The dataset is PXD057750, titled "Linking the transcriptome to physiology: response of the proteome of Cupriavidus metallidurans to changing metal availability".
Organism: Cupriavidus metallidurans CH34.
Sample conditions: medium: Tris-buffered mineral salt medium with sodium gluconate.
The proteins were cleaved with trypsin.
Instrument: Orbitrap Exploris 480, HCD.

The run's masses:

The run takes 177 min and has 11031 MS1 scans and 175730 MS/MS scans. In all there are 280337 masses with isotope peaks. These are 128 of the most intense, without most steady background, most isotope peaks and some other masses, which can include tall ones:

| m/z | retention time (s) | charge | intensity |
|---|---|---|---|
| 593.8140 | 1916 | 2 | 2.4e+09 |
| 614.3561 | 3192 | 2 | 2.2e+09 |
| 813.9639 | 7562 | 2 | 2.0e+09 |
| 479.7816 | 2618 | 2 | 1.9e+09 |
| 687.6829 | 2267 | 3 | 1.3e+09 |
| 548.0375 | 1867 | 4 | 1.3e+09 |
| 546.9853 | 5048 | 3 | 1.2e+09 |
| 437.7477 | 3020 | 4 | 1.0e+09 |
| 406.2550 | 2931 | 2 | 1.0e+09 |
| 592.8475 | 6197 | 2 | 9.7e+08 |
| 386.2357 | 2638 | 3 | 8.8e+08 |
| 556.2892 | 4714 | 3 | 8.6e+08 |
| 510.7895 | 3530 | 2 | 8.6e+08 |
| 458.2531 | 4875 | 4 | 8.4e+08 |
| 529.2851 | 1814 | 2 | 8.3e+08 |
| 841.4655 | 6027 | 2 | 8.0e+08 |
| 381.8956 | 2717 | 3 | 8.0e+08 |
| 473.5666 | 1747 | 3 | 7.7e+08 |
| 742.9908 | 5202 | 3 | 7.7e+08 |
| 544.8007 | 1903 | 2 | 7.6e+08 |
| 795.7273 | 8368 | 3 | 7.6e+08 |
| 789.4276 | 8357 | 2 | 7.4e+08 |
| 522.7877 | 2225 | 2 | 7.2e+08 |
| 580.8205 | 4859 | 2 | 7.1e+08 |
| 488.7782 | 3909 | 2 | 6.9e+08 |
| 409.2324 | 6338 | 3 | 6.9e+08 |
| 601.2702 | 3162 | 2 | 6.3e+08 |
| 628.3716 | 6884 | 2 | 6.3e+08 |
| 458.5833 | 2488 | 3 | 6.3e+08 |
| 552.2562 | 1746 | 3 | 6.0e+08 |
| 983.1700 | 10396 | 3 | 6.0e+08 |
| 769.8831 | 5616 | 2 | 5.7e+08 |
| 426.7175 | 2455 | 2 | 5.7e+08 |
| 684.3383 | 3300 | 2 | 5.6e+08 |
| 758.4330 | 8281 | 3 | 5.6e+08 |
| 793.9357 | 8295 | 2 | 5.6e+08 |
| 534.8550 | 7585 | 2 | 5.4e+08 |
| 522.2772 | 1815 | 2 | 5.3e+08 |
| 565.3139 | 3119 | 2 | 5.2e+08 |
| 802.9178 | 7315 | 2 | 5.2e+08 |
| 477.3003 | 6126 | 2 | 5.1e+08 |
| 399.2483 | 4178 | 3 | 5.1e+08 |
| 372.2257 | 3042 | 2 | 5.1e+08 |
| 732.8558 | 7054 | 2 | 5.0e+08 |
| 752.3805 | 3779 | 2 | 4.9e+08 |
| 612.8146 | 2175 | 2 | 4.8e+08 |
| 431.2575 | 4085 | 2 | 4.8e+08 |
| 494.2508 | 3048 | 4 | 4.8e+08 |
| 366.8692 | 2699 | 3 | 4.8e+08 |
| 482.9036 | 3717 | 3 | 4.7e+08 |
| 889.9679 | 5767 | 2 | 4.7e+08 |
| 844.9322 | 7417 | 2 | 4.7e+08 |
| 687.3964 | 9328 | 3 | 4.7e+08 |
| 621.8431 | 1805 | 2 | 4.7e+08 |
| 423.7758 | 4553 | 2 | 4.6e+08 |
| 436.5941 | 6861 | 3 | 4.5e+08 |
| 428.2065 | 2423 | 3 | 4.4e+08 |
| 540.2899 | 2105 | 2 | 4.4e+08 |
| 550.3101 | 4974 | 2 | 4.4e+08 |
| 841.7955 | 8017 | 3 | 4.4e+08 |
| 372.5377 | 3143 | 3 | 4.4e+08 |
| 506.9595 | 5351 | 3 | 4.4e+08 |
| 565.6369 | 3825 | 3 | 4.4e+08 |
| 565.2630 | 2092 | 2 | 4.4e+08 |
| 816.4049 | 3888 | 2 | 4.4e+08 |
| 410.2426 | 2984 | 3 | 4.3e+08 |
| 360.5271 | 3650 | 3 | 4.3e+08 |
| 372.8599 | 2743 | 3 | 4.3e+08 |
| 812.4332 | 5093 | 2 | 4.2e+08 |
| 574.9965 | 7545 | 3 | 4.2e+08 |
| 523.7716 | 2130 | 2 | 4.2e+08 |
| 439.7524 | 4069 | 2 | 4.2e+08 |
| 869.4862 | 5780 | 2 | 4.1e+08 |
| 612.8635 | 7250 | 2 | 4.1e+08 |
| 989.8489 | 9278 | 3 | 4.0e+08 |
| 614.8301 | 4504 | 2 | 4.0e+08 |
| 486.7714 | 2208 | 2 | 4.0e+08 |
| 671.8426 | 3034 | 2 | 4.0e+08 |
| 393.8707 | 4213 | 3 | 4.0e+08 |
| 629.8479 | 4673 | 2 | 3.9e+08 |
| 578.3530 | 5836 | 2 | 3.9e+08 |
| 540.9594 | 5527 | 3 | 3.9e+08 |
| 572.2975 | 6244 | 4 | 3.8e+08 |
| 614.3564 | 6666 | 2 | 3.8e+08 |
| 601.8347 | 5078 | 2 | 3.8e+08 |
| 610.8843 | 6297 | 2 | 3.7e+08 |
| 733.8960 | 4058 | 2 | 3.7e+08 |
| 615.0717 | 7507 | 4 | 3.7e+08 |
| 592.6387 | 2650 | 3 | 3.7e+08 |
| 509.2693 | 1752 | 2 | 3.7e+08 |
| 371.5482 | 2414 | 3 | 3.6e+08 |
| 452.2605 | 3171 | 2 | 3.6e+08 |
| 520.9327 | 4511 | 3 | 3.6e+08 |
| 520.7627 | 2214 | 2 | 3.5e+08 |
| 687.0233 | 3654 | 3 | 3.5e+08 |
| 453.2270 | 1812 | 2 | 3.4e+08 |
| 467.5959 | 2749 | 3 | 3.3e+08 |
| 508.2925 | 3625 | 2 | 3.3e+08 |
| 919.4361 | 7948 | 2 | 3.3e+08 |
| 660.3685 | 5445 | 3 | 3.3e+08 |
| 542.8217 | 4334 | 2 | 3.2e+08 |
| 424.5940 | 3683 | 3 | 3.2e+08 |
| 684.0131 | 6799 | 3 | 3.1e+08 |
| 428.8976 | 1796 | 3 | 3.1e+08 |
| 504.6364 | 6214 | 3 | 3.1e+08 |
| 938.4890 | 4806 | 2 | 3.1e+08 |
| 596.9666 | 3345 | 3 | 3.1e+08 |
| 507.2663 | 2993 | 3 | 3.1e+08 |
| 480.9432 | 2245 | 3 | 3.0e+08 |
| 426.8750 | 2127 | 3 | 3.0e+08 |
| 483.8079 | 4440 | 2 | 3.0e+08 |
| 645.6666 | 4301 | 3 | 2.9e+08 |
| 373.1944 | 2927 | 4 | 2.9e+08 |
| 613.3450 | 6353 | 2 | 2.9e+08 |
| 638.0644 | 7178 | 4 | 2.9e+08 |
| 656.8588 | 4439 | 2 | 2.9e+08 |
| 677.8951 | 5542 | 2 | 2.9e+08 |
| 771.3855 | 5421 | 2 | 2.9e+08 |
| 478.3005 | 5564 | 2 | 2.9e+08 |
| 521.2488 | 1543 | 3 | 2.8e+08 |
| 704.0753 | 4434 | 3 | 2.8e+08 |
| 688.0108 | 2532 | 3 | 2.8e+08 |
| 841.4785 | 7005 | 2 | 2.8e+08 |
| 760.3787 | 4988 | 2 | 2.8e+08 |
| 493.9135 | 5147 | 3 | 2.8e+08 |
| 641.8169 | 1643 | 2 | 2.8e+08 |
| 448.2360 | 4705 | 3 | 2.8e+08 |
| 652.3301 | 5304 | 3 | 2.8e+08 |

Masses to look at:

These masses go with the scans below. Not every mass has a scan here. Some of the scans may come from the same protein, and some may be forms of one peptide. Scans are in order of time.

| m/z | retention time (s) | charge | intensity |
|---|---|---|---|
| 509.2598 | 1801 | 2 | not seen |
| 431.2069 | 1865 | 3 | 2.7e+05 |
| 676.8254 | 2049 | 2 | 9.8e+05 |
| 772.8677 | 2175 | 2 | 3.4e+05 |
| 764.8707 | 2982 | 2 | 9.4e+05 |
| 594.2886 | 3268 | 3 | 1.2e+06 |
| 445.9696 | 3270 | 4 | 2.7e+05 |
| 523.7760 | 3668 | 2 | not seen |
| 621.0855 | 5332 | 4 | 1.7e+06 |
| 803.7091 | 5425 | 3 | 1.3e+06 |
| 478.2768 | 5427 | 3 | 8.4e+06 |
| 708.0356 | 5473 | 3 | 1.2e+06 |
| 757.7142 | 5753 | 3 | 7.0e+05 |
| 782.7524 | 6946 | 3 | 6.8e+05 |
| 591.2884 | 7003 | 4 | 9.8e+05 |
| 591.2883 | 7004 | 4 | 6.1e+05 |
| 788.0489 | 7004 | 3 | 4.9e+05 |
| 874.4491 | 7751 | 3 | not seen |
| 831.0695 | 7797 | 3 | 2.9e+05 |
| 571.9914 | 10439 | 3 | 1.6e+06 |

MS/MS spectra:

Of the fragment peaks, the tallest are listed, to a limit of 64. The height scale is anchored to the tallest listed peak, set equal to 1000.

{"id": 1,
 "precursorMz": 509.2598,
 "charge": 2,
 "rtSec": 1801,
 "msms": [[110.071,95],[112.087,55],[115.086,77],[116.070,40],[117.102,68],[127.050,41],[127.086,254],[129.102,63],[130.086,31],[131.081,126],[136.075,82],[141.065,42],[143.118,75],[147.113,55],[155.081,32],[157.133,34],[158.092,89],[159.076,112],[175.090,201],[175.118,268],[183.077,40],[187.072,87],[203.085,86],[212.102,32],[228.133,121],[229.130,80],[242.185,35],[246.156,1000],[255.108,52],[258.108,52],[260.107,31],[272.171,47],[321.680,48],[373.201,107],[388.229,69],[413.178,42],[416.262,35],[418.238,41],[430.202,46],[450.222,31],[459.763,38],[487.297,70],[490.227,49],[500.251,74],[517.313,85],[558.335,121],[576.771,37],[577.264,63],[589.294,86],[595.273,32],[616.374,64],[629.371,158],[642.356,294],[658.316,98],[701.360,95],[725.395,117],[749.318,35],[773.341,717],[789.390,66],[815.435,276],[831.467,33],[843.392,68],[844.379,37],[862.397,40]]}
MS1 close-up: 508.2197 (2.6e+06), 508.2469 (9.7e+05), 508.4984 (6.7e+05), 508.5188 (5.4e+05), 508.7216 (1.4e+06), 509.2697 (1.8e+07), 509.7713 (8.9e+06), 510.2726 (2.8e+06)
Proposed sequence: AMGEAAVAAAR
Match confidence: very strong
Other contenders: none in contention
Peak labels:
* 112.087 = imm. R-NH3
* 158.092 = y1-NH3
* 175.090 = a2
* 175.118 = y1
* 203.085 = b2
* 229.130 = y2-NH3
* 246.156 = y2
* 258.108 = int. GEA
* 260.107 = b3
* 388.229 = y4
* 487.297 = y5
* 500.251 = prec-H2O(2+)
* 558.335 = y6
* 629.371 = y7
* 815.435 = y9

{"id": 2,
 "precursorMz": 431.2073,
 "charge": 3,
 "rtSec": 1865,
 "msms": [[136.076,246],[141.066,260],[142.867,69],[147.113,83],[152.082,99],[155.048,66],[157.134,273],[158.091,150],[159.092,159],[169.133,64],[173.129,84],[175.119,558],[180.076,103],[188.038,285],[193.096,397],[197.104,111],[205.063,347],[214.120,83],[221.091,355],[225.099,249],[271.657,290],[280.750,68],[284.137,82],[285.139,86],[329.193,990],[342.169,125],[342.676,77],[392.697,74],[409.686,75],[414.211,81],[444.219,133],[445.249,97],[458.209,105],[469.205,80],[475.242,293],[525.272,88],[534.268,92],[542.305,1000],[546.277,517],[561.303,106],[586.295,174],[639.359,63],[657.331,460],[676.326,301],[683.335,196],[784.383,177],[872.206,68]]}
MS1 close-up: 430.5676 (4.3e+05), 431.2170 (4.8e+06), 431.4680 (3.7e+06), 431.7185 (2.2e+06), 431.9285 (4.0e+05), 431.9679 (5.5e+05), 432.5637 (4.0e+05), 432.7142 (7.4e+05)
Proposed sequence: HSPWTHAGGWR
Match confidence: very strong
Other contenders: none in contention
Peak labels:
* 158.091 = y1-NH3
* 159.092 = imm. W
* 175.119 = y1
* 197.104 = a2
* 225.099 = b2
* 342.169 = y6(2+)
* 392.697 = y7(2+)
* 458.209 = y4-NH3
* 475.242 = y4
* 534.268 = y9(2+)
* 546.277 = y5
* 683.335 = y6
* 784.383 = y7

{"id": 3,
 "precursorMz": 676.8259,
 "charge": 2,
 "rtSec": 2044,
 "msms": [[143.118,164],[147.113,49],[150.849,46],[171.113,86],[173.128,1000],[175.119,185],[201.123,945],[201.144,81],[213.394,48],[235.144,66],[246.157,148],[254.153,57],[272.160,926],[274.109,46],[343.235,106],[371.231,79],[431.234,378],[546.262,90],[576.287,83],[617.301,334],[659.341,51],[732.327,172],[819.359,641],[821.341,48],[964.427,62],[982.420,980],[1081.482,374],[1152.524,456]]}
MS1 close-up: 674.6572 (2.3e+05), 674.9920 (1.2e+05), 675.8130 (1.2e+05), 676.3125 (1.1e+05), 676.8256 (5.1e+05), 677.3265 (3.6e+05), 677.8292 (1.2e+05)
Proposed sequence: TVAVYSDADANAR
Match confidence: very strong
Other contenders: none in contention
Peak labels:
* 143.118 = int. VA-CO
* 171.113 = int. VA
* 173.128 = a2
* 175.119 = y1
* 201.123 = b2
* 246.157 = y2
* 254.153 = b3-H2O
* 272.160 = b3
* 343.235 = a4
* 371.231 = b4
* 431.234 = y4
* 546.262 = y5
* 617.301 = y6
* 732.327 = y7
* 819.359 = y8
* 982.420 = y9
* 1081.482 = y10
* 1152.524 = y11

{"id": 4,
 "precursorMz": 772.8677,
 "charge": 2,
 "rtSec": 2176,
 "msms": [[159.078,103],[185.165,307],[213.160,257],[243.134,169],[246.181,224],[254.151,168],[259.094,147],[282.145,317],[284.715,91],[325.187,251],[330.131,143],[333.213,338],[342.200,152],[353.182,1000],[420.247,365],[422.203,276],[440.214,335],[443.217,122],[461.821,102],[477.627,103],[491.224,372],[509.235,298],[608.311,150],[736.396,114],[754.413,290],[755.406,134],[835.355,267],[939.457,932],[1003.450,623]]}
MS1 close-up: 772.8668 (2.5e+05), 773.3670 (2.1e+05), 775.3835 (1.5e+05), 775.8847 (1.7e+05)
Proposed sequence: VLEEAPAPGM[Oxidation]TEER
Match confidence: strong
Other contenders: none in contention
Peak labels:
* 185.165 = a2
* 213.160 = b2
* 342.200 = b3
* 835.355 = y7
* 939.457 = y9-CH4SO
* 1003.450 = y9

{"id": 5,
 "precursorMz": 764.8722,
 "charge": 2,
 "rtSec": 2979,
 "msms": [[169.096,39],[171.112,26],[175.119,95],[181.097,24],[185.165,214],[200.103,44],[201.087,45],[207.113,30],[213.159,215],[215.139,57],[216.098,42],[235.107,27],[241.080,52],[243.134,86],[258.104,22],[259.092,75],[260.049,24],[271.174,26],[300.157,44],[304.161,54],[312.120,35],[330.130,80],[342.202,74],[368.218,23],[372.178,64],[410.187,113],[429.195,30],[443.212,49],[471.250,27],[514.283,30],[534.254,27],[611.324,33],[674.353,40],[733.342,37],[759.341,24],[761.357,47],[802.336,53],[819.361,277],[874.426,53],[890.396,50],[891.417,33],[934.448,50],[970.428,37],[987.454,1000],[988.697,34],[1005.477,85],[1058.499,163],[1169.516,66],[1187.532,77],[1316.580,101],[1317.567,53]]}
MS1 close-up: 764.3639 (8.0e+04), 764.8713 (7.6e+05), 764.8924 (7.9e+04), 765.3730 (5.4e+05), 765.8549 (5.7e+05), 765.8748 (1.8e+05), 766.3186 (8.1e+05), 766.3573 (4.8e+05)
Relative to scan 4, this peptide measures about 15.99 Da lighter. The peaks in common include that scan's b2 and b3. Shifted by that mass: that scan's y7 to 819.361, y9 to 987.454.
Proposed sequence: VLEEAPAPGMTEER
Match confidence: very strong
Other contenders: none in contention
Peak labels:
* 169.096 = int. AP
* 175.119 = y1
* 185.165 = a2
* 201.087 = int. EA
* 213.159 = b2
* 215.139 = int. LE-CO
* 241.080 = int. EE-H2O
* 243.134 = int. LE
* 259.092 = int. EE
* 304.161 = y2
* 312.120 = int. EEA-H2O
* 330.130 = int. EEA
* 342.202 = b3
* 372.178 = int. LEE
* 410.187 = y7(2+)
* 443.212 = int. LEEA
* 471.250 = b4
* 534.254 = y4
* 802.336 = y7-NH3
* 819.361 = y7
* 890.396 = y8
* 970.428 = y9-NH3
* 987.454 = y9
* 1058.499 = y10
* 1169.516 = y11-H2O
* 1187.532 = y11
* 1316.580 = y12

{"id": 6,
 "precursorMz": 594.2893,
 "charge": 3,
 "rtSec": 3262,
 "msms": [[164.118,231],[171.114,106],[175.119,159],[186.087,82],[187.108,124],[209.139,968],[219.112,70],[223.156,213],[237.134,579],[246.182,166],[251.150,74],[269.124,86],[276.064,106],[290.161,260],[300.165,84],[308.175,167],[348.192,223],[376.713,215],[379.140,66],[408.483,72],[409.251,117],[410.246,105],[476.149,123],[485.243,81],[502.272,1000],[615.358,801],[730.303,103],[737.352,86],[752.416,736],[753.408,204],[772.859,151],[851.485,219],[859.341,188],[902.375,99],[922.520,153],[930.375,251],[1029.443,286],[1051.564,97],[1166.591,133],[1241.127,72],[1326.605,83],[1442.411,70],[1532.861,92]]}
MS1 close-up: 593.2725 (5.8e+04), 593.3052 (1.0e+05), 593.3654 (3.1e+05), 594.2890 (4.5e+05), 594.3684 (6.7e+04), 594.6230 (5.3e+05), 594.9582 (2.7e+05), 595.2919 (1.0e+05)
Proposed sequence: HVAFC[Carbamidomethyl]DEAVHIGGAAAR
Match confidence: very strong
Other contenders: none in contention
Peak labels:
* 171.114 = int. VA
* 175.119 = y1
* 186.087 = int. GGA
* 209.139 = a2
* 219.112 = int. AF
* 223.156 = int. HI-CO
* 237.134 = b2
* 251.150 = int. HI
* 276.064 = int. C[Carbamidomethyl]D
* 290.161 = b3-H2O
* 300.165 = y3-NH3
* 308.175 = b3
* 376.713 = y8(2+)
* 379.140 = int. AFC[Carbamidomethyl]
* 485.243 = y6-NH3
* 502.272 = y6
* 615.358 = y7
* 730.303 = b6
* 737.352 = y14(2+)
* 752.416 = y8
* 772.859 = y15(2+)
* 851.485 = y9
* 859.341 = b7
* 922.520 = y10
* 930.375 = b8
* 1029.443 = b9
* 1051.564 = y11
* 1166.591 = y12

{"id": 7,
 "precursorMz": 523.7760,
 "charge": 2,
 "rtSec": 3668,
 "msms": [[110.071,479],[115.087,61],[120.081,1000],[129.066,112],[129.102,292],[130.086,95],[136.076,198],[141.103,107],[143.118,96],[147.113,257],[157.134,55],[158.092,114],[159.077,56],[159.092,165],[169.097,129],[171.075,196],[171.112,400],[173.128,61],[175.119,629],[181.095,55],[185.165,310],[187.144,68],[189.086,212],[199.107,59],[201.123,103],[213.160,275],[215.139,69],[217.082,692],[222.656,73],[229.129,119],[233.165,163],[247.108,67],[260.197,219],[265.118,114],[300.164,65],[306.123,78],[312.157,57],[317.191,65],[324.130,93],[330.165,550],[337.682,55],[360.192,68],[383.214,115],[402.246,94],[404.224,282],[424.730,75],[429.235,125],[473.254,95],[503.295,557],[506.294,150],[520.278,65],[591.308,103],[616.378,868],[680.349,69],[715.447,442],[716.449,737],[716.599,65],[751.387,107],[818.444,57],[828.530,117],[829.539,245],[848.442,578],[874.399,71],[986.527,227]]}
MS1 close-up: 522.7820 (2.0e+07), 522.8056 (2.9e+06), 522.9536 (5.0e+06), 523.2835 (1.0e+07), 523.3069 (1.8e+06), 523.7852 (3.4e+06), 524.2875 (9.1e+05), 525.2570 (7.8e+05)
Proposed sequence: TPPAVQFMR
Match confidence: moderate
Other contenders: none in contention
Peak labels:
* 120.081 = imm. F
* 158.092 = y1-NH3
* 171.112 = a2
* 175.119 = y1
* 181.095 = b2-H2O
* 199.107 = b2
* 424.730 = y7(2+)
* 473.254 = y8(2+)
* 680.349 = y5
* 751.387 = y6
* 848.442 = y7
Further peaks fit a co-eluting peptide: TDIVIVSAAR/2 at m/z 522.81, with b2 217.082, y3 317.191, b3 330.165, y4 404.224, b4 429.235, y5 503.295, y6 616.378, y7 715.447, y8 828.530

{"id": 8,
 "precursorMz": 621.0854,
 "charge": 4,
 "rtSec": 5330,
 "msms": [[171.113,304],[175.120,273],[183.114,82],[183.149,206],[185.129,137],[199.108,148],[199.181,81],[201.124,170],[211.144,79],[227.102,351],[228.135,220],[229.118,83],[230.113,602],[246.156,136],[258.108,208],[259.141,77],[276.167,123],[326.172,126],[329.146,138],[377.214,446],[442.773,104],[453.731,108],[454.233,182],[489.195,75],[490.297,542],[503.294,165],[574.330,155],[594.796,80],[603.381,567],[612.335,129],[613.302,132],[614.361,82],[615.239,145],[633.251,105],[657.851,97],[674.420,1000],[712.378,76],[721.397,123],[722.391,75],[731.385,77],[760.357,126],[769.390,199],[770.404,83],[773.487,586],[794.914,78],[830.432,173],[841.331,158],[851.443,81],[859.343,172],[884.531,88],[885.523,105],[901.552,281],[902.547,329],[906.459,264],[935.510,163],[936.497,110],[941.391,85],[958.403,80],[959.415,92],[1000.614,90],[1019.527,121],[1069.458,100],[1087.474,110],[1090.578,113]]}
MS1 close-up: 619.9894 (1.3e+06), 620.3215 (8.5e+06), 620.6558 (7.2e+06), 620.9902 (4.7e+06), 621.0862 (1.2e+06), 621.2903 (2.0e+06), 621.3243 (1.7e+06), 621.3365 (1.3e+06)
Proposed sequence: VAAGEALPLAQEQLAIHGHSLEAR
Match confidence: strong
Other contenders: none in contention
Peak labels:
* 171.113 = b2
* 175.120 = y1
* 246.156 = y2
* 453.731 = y8(2+)
* 612.335 = b7
* 657.851 = y12-NH3(2+)
* 712.378 = y6
* 769.390 = y7
* 794.914 = y14(2+)
* 830.432 = y15(2+)
* 906.459 = y8
* 935.510 = y17(2+)
* 1090.578 = y10

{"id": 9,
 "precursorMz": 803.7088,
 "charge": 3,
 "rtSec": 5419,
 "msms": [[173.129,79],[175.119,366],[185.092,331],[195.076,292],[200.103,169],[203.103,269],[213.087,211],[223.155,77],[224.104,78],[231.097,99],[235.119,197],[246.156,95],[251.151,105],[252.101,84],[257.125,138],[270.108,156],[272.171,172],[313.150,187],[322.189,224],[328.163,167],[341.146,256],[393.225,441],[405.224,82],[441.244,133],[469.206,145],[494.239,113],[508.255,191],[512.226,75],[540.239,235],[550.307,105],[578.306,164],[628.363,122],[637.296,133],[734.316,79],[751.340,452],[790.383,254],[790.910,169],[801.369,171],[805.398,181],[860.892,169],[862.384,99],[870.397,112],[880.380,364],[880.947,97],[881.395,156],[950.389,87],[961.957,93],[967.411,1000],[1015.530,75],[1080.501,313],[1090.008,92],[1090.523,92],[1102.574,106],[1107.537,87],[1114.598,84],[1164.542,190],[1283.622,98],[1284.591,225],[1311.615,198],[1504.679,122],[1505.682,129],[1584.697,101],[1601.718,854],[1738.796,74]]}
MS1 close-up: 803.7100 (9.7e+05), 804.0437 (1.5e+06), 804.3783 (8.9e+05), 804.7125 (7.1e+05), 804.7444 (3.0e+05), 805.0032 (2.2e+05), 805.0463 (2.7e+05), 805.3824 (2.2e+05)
Proposed sequence: ETGAQAIHPGYGFLSENEDFAR
Match confidence: very strong
Other contenders: none in contention
Peak labels:
* 175.119 = y1
* 200.103 = int. AQ
* 203.103 = a2
* 213.087 = b2-H2O
* 223.155 = int. IH-CO
* 231.097 = b2
* 235.119 = int. HP
* 246.156 = y2
* 251.151 = int. IH
* 257.125 = int. GAQ
* 270.108 = b3-H2O
* 322.189 = int. AIH
* 328.163 = int. GAQA
* 341.146 = b4-H2O
* 393.225 = y3
* 405.224 = int. IHPG
* 469.206 = b5-H2O
* 508.255 = y4
* 540.239 = b6-H2O
* 637.296 = y5
* 734.316 = y6-NH3
* 751.340 = y6
* 790.383 = b8-H2O
* 801.369 = y14(2+)
* 860.892 = y15-H2O(2+)
* 862.384 = y7-H2O
* 880.380 = y7
* 950.389 = y8-NH3
* 961.957 = y17(2+)
* 967.411 = y8
* 1080.501 = y9
* 1090.008 = y20(2+)
* 1107.537 = b11-H2O
* 1164.542 = b12-H2O
* 1284.591 = y11
* 1311.615 = b13-H2O
* 1504.679 = y13
* 1505.682 = y13 13C
* 1584.697 = y14-NH3
* 1601.718 = y14
* 1738.796 = y15

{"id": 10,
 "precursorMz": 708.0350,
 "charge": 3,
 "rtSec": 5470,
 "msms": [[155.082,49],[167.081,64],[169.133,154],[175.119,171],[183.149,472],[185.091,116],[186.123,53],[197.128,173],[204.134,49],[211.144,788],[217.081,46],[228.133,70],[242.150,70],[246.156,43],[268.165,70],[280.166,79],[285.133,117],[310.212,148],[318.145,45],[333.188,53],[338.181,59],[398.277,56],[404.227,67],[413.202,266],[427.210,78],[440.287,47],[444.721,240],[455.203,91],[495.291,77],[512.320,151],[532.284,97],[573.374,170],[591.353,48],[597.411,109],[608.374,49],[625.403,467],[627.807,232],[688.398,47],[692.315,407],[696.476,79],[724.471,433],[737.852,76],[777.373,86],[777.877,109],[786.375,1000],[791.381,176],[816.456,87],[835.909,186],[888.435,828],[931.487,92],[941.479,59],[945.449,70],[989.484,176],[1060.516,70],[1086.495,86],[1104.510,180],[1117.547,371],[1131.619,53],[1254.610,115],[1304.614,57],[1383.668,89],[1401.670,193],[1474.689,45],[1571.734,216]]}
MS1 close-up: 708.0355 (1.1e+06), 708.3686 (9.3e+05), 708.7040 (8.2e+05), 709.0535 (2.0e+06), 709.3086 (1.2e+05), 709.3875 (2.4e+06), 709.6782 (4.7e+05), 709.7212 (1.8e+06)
Proposed sequence: AAVPLVPGYHGEDQDATLLR
Match confidence: very strong
Other contenders: none in contention
Peak labels:
* 175.119 = y1
* 242.150 = b3
* 268.165 = int. AVP
* 310.212 = int. VPL
* 318.145 = int. PGY
* 455.203 = int. PGYH
* 573.374 = y5
* 627.807 = y11(2+)
* 688.398 = y6
* 737.852 = y13(2+)
* 777.373 = y14-H2O(2+)
* 777.877 = y14-H2O(2+) 13C
* 786.375 = y14(2+)
* 816.456 = y7
* 835.909 = y15(2+)
* 931.487 = y8
* 1117.547 = y10
* 1254.610 = y11
* 1474.689 = y13
* 1571.734 = y14

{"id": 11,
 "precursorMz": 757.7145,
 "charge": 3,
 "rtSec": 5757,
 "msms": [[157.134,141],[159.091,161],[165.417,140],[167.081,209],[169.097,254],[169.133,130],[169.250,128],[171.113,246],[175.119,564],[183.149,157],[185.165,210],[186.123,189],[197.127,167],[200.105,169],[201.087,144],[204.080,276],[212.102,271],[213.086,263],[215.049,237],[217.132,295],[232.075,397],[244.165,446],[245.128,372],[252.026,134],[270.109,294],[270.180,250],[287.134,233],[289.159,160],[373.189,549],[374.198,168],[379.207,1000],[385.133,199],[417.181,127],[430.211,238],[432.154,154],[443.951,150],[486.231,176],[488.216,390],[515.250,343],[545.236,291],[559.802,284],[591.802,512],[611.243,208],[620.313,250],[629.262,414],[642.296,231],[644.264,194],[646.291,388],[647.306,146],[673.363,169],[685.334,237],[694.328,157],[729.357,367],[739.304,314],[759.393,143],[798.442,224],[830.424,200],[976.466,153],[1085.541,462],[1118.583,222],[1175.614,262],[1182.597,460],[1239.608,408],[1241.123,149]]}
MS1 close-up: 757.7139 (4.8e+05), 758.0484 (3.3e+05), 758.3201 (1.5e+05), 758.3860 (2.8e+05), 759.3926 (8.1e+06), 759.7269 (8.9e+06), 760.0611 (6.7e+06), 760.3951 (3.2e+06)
Proposed sequence: AC[Carbamidomethyl]AEAGLVFIGPPASAIHAM[Oxidation]GSK
Match confidence: strong
Other contenders: none in contention
Peak labels:
* 204.080 = a2
* 232.075 = b2
* 270.180 = int. GLV
* 432.154 = b4
* 486.231 = y10-NH3(2+)
* 559.802 = y12-CH4SO(2+)
* 591.802 = y12(2+)
* 620.313 = y13(2+)
* 629.262 = y6-NH3
* 646.291 = y6
* 759.393 = y7
* 830.424 = y8
* 1085.541 = y11
* 1175.614 = y13-CH4SO
* 1182.597 = y12
* 1239.608 = y13

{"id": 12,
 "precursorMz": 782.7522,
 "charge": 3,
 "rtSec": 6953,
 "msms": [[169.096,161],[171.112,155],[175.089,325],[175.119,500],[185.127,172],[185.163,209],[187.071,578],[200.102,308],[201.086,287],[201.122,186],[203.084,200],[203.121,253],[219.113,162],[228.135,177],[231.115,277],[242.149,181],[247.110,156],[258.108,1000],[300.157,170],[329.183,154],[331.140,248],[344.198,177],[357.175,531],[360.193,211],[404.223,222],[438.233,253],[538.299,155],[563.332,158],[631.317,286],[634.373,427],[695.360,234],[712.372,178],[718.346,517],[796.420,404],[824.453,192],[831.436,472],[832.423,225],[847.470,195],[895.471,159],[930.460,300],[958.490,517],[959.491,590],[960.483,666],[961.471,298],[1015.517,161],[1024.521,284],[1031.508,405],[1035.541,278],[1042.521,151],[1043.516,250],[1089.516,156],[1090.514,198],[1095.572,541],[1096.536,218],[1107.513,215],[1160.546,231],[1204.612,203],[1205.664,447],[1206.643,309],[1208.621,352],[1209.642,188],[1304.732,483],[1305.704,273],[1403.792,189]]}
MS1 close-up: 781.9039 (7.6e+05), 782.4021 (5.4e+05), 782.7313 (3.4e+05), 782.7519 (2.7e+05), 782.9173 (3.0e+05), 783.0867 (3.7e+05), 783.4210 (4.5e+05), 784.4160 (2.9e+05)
Proposed sequence: MAQALAGYHVVGLSTNVAFLQR
Match confidence: strong
Other contenders: none in contention
Peak labels:
* 175.089 = a2
* 175.119 = y1
* 203.084 = b2
* 242.149 = int. LAG
* 331.140 = b3
* 563.332 = y4
* 634.373 = y5
* 847.470 = y7
* 1024.521 = b10-H2O
* 1035.541 = y9
* 1042.521 = b10
* 1205.664 = y11
* 1304.732 = y12
* 1403.792 = y13

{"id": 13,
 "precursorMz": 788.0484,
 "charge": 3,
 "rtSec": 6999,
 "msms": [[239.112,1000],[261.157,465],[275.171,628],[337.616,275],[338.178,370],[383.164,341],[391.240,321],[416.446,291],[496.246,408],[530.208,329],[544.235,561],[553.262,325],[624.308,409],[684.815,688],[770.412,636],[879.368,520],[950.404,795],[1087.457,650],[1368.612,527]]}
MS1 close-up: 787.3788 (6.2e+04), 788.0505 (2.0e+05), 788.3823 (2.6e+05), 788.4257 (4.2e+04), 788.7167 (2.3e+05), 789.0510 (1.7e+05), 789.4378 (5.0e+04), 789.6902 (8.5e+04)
Proposed sequence: HTVLEWLDPLAHASESEGEGGK
Match confidence: strong
Other contenders: none in contention
Peak labels:
* 239.112 = b2
* 261.157 = y3
* 338.178 = b3
* 544.235 = y11(2+)
* 684.815 = y14(2+)
* 879.368 = y9
* 950.404 = y10
* 1087.457 = y11
* 1368.612 = y14

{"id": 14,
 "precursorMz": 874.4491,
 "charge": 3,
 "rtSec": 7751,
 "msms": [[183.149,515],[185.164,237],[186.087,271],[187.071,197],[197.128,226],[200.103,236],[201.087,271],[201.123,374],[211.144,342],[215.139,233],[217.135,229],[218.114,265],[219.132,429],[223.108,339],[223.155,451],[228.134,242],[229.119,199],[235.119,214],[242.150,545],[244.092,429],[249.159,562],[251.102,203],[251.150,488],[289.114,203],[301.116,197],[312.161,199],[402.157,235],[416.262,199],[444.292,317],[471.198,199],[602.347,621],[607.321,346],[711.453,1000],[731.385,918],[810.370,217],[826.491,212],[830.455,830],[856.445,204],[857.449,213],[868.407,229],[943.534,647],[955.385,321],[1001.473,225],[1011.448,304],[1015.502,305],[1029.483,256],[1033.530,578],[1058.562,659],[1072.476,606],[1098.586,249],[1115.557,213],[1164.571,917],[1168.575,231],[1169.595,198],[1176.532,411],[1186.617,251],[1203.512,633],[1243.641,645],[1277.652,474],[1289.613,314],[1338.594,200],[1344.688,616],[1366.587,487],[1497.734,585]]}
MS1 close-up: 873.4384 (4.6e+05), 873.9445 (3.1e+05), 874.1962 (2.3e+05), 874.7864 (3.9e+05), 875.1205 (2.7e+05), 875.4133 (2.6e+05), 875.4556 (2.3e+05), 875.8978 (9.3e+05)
Proposed sequence: LQVEHPVTEMITGQDLVEWQLR
Match confidence: very strong
Other contenders: none in contention
Peak labels:
* 242.150 = b2
* 301.116 = int. GQD
* 416.262 = y3
* 602.347 = y4
* 607.321 = b5
* 731.385 = y5
* 830.455 = y6
* 943.534 = y7
* 1033.530 = b9
* 1058.562 = y8
* 1164.571 = b10
* 1169.595 = y9-NH3
* 1186.617 = y9
* 1243.641 = y10
* 1277.652 = b11
* 1344.688 = y11

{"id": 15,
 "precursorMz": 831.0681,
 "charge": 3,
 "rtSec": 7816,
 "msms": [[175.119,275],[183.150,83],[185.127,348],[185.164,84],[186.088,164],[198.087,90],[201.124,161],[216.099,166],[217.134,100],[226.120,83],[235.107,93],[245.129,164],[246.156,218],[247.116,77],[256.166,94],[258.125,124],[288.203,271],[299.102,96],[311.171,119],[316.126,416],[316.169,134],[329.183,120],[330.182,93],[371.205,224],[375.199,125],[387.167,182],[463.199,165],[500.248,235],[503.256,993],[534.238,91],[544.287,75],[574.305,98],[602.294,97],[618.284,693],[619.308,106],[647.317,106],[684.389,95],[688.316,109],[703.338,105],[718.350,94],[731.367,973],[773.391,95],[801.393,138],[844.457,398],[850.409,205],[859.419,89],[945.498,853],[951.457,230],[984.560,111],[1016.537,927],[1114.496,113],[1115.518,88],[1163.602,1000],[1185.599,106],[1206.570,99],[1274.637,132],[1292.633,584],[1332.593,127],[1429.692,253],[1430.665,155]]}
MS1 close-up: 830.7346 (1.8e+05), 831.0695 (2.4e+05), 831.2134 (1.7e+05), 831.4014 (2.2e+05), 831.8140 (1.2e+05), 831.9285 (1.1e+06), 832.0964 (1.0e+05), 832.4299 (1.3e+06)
Proposed sequence: NTLIYADQAAPFAYTFNADDIR selected as M+1
Match confidence: strong
Other contenders: none in contention
Peak labels:
* 175.119 = y1
* 198.087 = b2-H2O
* 216.099 = b2
* 288.203 = y2
* 311.171 = b3-H2O
* 329.183 = b3
* 500.248 = y4-H2O
* 703.338 = y6
* 773.391 = b7-H2O
* 850.409 = y7
* 951.457 = y8
* 1429.692 = y12

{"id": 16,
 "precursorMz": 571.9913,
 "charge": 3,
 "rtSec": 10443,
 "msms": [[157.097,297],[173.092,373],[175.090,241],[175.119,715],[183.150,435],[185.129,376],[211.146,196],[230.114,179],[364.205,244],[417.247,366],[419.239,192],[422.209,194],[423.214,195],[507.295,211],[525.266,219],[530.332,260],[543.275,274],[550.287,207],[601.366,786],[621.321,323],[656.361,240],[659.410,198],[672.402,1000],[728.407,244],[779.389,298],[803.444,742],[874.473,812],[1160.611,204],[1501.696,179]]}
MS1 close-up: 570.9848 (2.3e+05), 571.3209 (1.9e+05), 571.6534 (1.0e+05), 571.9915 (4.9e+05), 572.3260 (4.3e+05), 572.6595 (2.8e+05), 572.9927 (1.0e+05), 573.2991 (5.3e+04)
Proposed sequence: TAGIEAIALAMAALLER
Match confidence: very strong
Other contenders: none in contention
Peak labels:
* 173.092 = b2
* 175.119 = y1
* 185.129 = int. AI
* 230.114 = b3
* 417.247 = y3
* 525.266 = b6-H2O
* 530.332 = y4
* 543.275 = b6
* 601.366 = y5
* 656.361 = b7
* 672.402 = y6
* 803.444 = y7
* 874.473 = y8

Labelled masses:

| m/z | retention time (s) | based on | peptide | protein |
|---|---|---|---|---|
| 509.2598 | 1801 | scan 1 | AMGEAAVAAAR | accC |
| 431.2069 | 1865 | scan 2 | HSPWTHAGGWR | accC |
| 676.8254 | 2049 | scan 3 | TVAVYSDADANAR | accC |
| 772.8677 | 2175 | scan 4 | VLEEAPAPGM[Oxidation]TEER | accC |
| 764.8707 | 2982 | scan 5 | VLEEAPAPGMTEER | accC |
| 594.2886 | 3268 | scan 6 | HVAFC[Carbamidomethyl]DEAVHIGGAAAR | accC |
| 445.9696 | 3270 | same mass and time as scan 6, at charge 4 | HVAFC[Carbamidomethyl]DEAVHIGGAAAR | accC |
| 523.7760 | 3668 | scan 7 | TPPAVQFMR (uncertain) | accC, if the peptide is right |
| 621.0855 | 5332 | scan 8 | VAAGEALPLAQEQLAIHGHSLEAR | accC |
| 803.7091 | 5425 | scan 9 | ETGAQAIHPGYGFLSENEDFAR | accC |
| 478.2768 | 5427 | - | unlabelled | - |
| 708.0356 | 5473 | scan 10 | AAVPLVPGYHGEDQDATLLR | accC |
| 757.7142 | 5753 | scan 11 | AC[Carbamidomethyl]AEAGLVFIGPPASAIHAM[Oxidation]GSK | accC |
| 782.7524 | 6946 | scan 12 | MAQALAGYHVVGLSTNVAFLQR | accC |
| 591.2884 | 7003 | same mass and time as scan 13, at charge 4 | HTVLEWLDPLAHASESEGEGGK | accC |
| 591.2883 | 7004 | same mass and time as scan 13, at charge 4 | HTVLEWLDPLAHASESEGEGGK | accC |
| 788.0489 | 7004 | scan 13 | HTVLEWLDPLAHASESEGEGGK | accC |
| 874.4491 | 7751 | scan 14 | LQVEHPVTEMITGQDLVEWQLR | accC |
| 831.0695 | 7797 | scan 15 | NTLIYADQAAPFAYTFNADDIR selected as M+1 | accC |
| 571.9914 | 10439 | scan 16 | TAGIEAIALAMAALLER | accC |

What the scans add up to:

- Scans 1, 2, 3, 4, 5, 6, 8, 9, 10, 11, 12, 13, 14, 15 and 16: 14 peptides of Acetyl-CoA carboxylase, biotin carboxylase subunit (accC, Q1LQT2). These scans cover residues 28-57, 72-116, 126-145, 238-251, 254-264, 293-338, 415-436, 466-482, 495-505, 537-558 and 585-606 of its 679 residues. Scan 7 may belong here too.